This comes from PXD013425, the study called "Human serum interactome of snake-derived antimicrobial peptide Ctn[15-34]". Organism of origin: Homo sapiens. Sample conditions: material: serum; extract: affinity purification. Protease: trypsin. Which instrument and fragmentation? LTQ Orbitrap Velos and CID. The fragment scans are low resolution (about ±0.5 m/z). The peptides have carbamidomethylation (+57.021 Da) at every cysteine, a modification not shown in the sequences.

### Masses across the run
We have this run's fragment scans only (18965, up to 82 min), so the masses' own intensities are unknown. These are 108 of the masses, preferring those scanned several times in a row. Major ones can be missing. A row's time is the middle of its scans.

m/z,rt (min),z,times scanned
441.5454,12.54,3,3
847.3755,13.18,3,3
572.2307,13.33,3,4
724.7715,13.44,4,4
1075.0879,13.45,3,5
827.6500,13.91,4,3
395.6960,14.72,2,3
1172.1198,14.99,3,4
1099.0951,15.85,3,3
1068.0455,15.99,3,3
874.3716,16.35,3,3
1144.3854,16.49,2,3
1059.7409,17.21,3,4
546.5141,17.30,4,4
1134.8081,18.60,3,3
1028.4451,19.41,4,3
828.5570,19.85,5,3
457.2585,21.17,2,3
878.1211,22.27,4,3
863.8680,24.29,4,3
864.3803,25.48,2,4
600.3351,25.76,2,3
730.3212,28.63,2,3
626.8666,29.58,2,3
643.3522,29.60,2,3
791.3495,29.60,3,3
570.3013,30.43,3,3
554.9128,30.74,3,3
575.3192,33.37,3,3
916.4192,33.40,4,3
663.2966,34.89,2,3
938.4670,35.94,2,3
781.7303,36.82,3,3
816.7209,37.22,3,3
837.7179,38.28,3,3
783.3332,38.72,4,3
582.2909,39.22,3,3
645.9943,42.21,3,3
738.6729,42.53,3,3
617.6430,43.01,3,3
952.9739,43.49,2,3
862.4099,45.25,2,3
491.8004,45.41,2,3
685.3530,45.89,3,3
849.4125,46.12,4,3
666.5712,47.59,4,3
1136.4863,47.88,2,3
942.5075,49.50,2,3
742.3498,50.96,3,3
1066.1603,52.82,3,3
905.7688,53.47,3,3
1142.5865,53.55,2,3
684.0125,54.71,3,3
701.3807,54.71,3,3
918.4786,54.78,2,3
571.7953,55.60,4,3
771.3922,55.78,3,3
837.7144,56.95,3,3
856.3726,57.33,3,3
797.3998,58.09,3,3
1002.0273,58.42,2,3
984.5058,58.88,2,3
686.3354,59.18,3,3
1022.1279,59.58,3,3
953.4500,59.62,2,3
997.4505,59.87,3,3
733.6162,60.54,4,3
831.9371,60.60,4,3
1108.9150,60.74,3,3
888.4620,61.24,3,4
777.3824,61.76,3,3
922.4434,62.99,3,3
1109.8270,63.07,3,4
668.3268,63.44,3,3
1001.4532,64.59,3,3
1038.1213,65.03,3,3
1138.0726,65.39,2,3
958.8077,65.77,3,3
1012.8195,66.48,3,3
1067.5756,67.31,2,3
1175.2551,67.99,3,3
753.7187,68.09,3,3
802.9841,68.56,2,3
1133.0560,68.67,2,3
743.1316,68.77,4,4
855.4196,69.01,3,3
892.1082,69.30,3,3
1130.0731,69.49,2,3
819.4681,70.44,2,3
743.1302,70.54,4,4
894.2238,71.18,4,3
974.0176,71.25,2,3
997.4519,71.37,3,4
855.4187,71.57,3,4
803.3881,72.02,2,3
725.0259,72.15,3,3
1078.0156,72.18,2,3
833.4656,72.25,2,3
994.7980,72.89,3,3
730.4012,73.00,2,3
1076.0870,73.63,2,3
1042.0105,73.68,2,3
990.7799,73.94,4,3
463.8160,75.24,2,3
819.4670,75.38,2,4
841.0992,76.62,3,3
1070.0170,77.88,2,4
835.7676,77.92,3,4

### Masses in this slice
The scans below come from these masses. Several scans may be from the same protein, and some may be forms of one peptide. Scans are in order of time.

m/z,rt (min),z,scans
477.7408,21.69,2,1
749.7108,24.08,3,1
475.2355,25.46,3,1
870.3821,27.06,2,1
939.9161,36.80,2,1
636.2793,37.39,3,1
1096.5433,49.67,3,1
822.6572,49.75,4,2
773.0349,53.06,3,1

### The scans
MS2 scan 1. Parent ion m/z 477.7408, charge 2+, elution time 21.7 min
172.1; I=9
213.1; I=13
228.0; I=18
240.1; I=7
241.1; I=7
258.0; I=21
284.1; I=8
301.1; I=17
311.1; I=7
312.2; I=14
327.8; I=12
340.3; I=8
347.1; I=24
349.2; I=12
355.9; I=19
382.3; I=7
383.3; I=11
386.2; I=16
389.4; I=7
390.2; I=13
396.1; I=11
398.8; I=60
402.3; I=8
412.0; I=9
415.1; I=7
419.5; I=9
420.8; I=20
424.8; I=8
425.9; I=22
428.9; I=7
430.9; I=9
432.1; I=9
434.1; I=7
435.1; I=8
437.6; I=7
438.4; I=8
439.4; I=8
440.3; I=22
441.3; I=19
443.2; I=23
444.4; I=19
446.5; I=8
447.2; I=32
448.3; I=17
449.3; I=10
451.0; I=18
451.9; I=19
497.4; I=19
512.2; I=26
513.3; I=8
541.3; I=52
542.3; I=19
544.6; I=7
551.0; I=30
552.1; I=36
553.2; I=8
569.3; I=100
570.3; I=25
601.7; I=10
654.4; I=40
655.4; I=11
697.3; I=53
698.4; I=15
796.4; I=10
Peak labels: 312.2 y2+ +HR; 440.3 y3+ +Q; 541.3 y4+ +T; 654.4 y5+ +I; 327.8 y5++; 420.8 y7++ +GE; 172.1 b2+ +NG; 301.1 b3+ +E; 284.1 b3-NH3+; 396.1 b4-H2O+; 542.3 y4+ isotope; 655.4 y5+ isotope
Suggested sequence: NGEITQHR
Estimated probability: 99%

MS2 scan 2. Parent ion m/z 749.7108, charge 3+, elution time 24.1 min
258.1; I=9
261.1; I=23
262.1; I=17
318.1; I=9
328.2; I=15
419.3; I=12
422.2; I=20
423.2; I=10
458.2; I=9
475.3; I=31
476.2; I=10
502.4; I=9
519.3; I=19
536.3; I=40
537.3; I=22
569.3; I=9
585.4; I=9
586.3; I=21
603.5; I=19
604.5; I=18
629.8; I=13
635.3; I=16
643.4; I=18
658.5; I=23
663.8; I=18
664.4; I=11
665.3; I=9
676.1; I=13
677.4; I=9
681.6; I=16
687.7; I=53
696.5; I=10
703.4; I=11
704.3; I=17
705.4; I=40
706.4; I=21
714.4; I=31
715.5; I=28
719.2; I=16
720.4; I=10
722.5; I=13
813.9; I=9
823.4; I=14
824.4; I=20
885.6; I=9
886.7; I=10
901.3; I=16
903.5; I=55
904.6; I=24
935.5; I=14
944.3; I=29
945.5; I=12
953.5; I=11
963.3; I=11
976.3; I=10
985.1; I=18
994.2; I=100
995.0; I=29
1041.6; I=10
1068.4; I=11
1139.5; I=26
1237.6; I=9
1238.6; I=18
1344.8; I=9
Peak labels: 261.1 y2+ +NK; 719.2 y6+; 903.5 y8+ +PS; 944.3 y18++; 687.7 y20+++ +SS; 458.2 b5+; 1041.6 b11+; 1344.8 b14+ +TTT; 994.2 b20++; 985.1 b20-H2O++; 904.6 y8+ isotope
Suggested sequence: ADSSPVKAGVETTTPSKQSN(deam)NK
Estimated probability: 25%

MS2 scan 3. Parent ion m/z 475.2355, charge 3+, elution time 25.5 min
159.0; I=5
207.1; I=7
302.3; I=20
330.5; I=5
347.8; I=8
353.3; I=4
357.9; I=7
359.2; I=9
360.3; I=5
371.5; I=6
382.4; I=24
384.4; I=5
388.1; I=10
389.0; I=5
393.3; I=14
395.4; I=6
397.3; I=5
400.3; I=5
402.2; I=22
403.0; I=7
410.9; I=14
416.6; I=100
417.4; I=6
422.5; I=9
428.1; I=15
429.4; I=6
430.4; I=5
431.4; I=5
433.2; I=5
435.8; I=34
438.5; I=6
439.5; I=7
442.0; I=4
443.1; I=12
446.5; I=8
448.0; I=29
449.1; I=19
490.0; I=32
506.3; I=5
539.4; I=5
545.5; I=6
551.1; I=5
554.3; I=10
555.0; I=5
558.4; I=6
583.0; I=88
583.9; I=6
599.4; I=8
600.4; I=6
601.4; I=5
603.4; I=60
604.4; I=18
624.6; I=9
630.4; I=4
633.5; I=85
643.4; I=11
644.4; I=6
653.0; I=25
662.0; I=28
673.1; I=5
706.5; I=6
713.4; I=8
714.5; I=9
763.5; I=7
Peak labels: 393.3 y3+ +M(ox)VK; 506.3 y4+ +L; 603.4 y5+ +P; 302.3 y5++; 763.5 y6+ +C; 382.4 y6++; 490.0 y8++ +SK; 554.3 y9++ +E; 583.0 y10++ +G; 633.5 y11++ +T; 662.0 y12++ +G; 159.0 b2+ +TG; 653.0 y12-H2O++; 428.1 b5-H2O+; 402.2 b8-H2O++; 604.4 y5+ isotope
Suggested sequence: TGTGESKCPLM(ox)VK
Estimated probability: 99%

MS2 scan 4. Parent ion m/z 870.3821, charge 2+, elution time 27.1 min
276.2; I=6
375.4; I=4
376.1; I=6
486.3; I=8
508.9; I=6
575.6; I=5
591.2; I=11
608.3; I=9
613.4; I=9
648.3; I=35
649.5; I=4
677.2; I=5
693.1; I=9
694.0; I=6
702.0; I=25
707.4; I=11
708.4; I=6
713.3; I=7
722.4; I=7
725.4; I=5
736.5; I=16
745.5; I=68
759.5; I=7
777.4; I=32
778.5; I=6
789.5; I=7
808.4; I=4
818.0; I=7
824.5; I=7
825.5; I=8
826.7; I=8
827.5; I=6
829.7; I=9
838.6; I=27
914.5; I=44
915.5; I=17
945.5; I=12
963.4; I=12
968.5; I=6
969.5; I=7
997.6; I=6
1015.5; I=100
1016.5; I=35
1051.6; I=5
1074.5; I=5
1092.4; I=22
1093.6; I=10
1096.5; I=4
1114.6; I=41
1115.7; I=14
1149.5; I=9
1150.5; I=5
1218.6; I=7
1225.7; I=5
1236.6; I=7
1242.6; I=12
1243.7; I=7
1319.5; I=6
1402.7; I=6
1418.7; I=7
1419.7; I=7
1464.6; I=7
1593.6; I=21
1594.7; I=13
Peak labels: 276.2 y2+ +EK; 375.4 y3+ +V; 591.2 y5+ +ST(fo); 648.3 y6+ +G; 777.4 y7+ +E; 914.5 y8+ +H; 1015.5 y9+ +T; 1114.6 y10+ +V; 1242.6 y11+ +Q; 1402.7 y12+ +C; 702.0 y12++; 745.5 y13++ +S; 725.4 b6+; 963.4 b8+ +TH; 1092.4 b9+ +E; 1149.5 b10+ +G; 1236.6 b11+ +S; 1464.6 b13+ +T(fo)V; 1593.6 b14+ +E; 486.3 y4-H2O+; 759.5 y7-H2O+; 997.6 y9-H2O+; 1096.5 y10-H2O+; 1225.7 y11-NH3+; 693.1 y12-H2O++; 736.5 y13-H2O++; 608.3 b5-H2O+; 707.4 b6-H2O+; 808.4 b7-H2O+; 945.5 b8-H2O+; 1074.5 b9-H2O+; 1218.6 b11-H2O+; 649.5 y6+ isotope; 708.4 b6-H2O+ isotope; 778.5 y7+ isotope; 915.5 y8+ isotope; 1016.5 y9+ isotope; 1093.6 b9+ isotope; 1115.7 y10+ isotope; 1150.5 b10+ isotope; 1243.7 y11+ isotope; 1594.7 b14+ isotope
Suggested sequence: SYSCQVTHEGST(fo)VEK
Estimated probability: 75%
Not ruled out: SYSCQVTHEGS(fo)TVEK 10%
The doubt is over which residue is modified.

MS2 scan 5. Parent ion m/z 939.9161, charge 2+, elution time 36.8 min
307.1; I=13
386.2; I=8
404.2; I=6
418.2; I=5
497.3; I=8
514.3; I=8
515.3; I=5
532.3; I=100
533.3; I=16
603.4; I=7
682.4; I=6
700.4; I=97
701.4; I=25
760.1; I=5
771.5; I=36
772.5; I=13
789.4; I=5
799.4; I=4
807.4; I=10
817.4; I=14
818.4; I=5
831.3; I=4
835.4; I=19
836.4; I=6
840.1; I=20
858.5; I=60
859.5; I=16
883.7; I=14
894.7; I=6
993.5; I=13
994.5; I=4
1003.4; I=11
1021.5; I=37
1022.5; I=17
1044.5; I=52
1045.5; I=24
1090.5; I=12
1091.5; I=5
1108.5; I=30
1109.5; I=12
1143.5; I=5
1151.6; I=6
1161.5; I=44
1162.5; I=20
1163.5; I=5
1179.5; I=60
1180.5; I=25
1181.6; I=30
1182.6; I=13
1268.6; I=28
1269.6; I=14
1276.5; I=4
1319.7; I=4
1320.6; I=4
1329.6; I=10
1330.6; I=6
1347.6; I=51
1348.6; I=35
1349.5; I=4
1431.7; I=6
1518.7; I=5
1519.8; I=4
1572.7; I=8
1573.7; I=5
Peak labels: 307.1 y2+ +CK; 532.3 y4+ +PQ; 603.4 y5+ +A; 700.4 y6+ +P; 771.5 y7+ +A; 858.5 y8+ +S; 1044.5 y9+ +W; 1181.6 y10+ +H; 1268.6 y11+ +S; 1431.7 y12+ +Y; 1518.7 y13+ +S; 760.1 y13++; 840.1 y14++ +C; 883.7 y15++ +S; 835.4 b7+; 1021.5 b8+ +W; 1108.5 b9+ +S; 1179.5 b10+ +A; 1276.5 b11+ +P; 1347.6 b12+ +A; 1572.7 b14+ +PQ; 418.2 y3-NH3+; 514.3 y4-H2O+; 682.4 y6-H2O+; 817.4 b7-H2O+; 1003.4 b8-H2O+; 1090.5 b9-H2O+; 1161.5 b10-H2O+; 1329.6 b12-H2O+; 807.4 a7+; 993.5 a8+; 1151.6 a10+; 1319.7 a12+; 533.3 y4+ isotope; 701.4 y6+ isotope; 772.5 y7+ isotope; 836.4 b7+ isotope; 859.5 y8+ isotope; 1022.5 b8+ isotope; 1045.5 y9+ isotope; 1109.5 b9+ isotope; 1162.5 b10-H2O+ isotope; 1180.5 b10+ isotope; 1182.6 y10+ isotope; 1269.6 y11+ isotope; 1330.6 b12-H2O+ isotope; 1348.6 b12+ isotope; 1519.8 y13+ isotope; 1573.7 b14+ isotope
Suggested sequence: LSCSYSHWSAPAPQCK
Estimated probability: 99%

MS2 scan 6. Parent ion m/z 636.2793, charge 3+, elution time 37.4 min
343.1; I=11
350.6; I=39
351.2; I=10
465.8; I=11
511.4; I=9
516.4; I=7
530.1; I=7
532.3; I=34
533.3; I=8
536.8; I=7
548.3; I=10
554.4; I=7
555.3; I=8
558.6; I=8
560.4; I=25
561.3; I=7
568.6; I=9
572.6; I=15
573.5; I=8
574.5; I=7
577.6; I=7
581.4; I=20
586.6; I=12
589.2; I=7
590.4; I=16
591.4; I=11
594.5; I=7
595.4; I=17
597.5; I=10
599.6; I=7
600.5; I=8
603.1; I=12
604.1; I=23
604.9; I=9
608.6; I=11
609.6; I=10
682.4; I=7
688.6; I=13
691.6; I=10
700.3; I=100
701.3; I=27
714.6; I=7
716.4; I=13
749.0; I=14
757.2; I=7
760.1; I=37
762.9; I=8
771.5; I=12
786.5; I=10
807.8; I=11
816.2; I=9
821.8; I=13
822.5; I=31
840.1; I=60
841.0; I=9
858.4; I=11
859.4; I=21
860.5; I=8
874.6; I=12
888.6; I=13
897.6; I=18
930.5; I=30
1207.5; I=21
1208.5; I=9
Relative to scan 5, the neutral mass is about 28.00 Da heavier. The peaks in common include scan 5's y4+, y6+, y7+, y8+, y13++ and y14++. Moved by the same mass, divided by the ion's charge: that scan's b10+ to 1207.5, y15++ to 897.6.
Peak labels: 532.3 y4+; 700.3 y6+ +PA; 771.5 y7+ +A; 858.4 y8+ +S; 716.4 y12++; 760.1 y13++ +S; 840.1 y14++ +C; 897.6 y15++ +S(fo); 568.6 b9++; 1207.5 b10+ +A; 604.1 b10++; 688.6 b12++ +PA; 682.4 y6-H2O+; 516.4 b8-H2O++; 595.4 b10-H2O++; 533.3 y4+ isotope; 701.3 y6+ isotope; 1208.5 b10+ isotope
Suggested sequence: LS(fo)CSYSHWSAPAPQCK
Estimated probability: 75%
Not ruled out: (fo)-LSCSYSHWSAPAPQCK 5%
The doubt is over which residue is modified.

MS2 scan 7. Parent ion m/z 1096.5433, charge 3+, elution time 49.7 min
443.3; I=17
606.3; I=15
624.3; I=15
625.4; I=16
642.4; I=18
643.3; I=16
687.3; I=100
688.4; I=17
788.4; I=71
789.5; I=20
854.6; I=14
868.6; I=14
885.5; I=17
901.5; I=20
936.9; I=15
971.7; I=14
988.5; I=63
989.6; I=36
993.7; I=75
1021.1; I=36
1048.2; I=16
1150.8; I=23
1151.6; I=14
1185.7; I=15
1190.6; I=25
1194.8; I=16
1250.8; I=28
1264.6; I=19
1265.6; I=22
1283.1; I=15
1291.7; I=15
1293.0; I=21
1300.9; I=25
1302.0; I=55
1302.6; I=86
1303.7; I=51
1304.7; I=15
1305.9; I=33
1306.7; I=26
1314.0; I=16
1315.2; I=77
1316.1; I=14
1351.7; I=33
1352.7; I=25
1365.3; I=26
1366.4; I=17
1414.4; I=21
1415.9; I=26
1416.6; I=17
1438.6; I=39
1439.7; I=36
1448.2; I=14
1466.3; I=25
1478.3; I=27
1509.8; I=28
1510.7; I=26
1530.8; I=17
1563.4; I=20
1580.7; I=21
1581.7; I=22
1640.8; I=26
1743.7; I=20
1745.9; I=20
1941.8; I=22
Peak labels: 687.3 y5+; 788.4 y6+ +T; 901.5 y7+ +L; 988.5 y8+ +S; 1264.6 y10+ +YL; 1351.7 y11+ +S; 1438.6 y12+ +S; 1509.8 y13+ +A; 1580.7 y14+ +A; 1743.7 y15+ +Y; 936.9 y16++ +K; 993.7 y17++ +N; 1365.3 y24++; 1415.9 y25++ +T; 1466.3 y26++ +T; 1530.8 y27++ +E; 1021.1 y27+++; 1302.6 b13+; 1416.6 b14+ +N; 854.6 b16++ +KY; 1150.8 b22++; 1250.8 b24++ +SL; 1300.9 b25++ +T; 1414.4 b27++ +PE; 1478.3 b28++ +Q; 443.3 y3-H2O+; 642.4 b7-H2O+; 688.4 y5+ isotope; 789.5 y6+ isotope; 989.6 y8+ isotope; 1303.7 b13+ isotope; 1352.7 y11+ isotope; 1439.7 y12+ isotope; 1510.7 y13+ isotope; 1581.7 y14+ isotope
Suggested sequence: AGVETTTPSKQSN(deam)NKYAASSYLSLTPEQWK
Estimated probability: 70%
Not ruled out: AGVETTTPSKQSNN(deam)KYAASSYLSLTPEQWK 15%; AGVETTTPSKQ(deam)SNNKYAASSYLSLTPEQWK 5%
The doubt is over which residue is modified.

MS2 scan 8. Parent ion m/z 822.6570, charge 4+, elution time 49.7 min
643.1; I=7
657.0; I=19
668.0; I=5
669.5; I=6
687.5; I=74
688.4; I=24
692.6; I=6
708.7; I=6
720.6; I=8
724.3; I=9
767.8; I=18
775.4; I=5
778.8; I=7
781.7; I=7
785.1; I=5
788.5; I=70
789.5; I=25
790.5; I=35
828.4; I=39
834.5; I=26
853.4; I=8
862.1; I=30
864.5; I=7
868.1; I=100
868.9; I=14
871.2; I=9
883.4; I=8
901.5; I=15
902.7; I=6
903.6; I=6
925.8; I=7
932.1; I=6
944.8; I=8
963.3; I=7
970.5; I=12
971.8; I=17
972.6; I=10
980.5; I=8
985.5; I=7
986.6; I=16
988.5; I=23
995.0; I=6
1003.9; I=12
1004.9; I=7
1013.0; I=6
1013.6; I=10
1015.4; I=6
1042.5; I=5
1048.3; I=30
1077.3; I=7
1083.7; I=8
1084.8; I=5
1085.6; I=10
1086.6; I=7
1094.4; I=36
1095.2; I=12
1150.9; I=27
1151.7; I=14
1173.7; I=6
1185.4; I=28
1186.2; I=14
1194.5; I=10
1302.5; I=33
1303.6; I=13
Peak labels: 687.5 y5+; 788.5 y6+ +T; 901.5 y7+ +L; 988.5 y8+ +S; 1302.5 b13+; 925.8 b18++; 1150.9 b22++; 1194.5 b23++ +S; 868.1 b25+++ +LT; 883.4 y7-H2O+; 970.5 y8-H2O+; 1094.4 b21++ or y19++; 688.4 y5+ isotope; 789.5 y6+ isotope; 902.7 y7+ isotope; 1303.6 b13+ isotope
Suggested sequence: AGVETTTPSKQSN(deam)NKYAASSYLSLTPEQWK
Estimated probability: 60%
Not ruled out: AGVETTTPSKQSNN(deam)KYAASSYLSLTPEQWK 25%; AGVETTTPSKQ(deam)SNNKYAASSYLSLTPEQWK 5%
The doubt is over which residue is modified.

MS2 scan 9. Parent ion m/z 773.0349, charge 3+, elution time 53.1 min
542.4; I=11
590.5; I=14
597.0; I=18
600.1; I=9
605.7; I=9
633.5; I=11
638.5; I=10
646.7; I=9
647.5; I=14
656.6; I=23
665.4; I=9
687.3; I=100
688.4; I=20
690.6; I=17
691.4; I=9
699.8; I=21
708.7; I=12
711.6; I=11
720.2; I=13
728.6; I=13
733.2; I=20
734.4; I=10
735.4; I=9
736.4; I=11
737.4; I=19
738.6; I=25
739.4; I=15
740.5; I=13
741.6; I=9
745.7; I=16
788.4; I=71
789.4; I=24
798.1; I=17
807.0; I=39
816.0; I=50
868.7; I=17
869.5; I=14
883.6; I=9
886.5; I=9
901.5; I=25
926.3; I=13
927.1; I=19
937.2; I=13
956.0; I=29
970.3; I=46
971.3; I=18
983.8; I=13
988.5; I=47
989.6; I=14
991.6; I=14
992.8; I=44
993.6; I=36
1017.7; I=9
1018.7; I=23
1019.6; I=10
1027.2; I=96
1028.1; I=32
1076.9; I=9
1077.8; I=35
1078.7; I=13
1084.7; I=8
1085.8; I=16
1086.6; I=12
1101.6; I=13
Peak labels: 687.3 y5+; 788.4 y6+ +T; 901.5 y7+ +L; 988.5 y8+ +S; 1101.6 y9+ +L; 737.4 b6+; 665.4 b12++; 816.0 b15++ +SLT; 992.8 b18++ +PEQ; 807.0 b15-H2O++; 688.4 y5+ isotope; 789.4 y6+ isotope; 989.6 y8+ isotope
Suggested sequence: QSN(deam)N(deam)KYAASSYLSLTPEQWK
Estimated probability: 35%
Not ruled out: Q(deam)SN(deam)NKYAASSYLSLTPEQWK 30%; Q(deam)SNN(deam)KYAASSYLSLTPEQWK 15%
The doubt is over which residue is modified.

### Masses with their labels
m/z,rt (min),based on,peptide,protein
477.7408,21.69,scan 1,NGEITQHR,C4BPA
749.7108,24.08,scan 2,ADSSPVKAGVETTTPSKQSN(deam)NK (only a guess),"IGLC3 (or a close relative), if the peptide is right"
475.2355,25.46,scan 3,TGTGESKCPLM(ox)VK,TTR
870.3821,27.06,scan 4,SYSCQVTHEGST(fo)VEK (site uncertain),IGLC3 (or a close relative)
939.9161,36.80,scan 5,LSCSYSHWSAPAPQCK,C4BPA
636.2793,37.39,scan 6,LS(fo)CSYSHWSAPAPQCK (site uncertain),C4BPA
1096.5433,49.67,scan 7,AGVETTTPSKQSN(deam)NKYAASSYLSLTPEQWK (site uncertain),IGLC3 (or a close relative)
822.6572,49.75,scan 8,AGVETTTPSKQSN(deam)NKYAASSYLSLTPEQWK (site uncertain),IGLC3 (or a close relative)
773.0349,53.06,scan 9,QSN(deam)N(deam)KYAASSYLSLTPEQWK (site uncertain),IGLC3 (or a close relative)

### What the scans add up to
- Scans 1, 5 and 6: 2 peptides of C4b-binding protein alpha chain (C4BPA, P04003). These scans cover residues 372-379 and 466-481 of its 597 residues.
- Scans 4, 7, 8 and 9: 3 peptides of Immunoglobulin lambda constant 3 (IGLC3, P0DOY3). These scans cover residues 51-80 and 84-98 of its 106 residues. Each could also come from a close relative. Scan 2 may belong here too.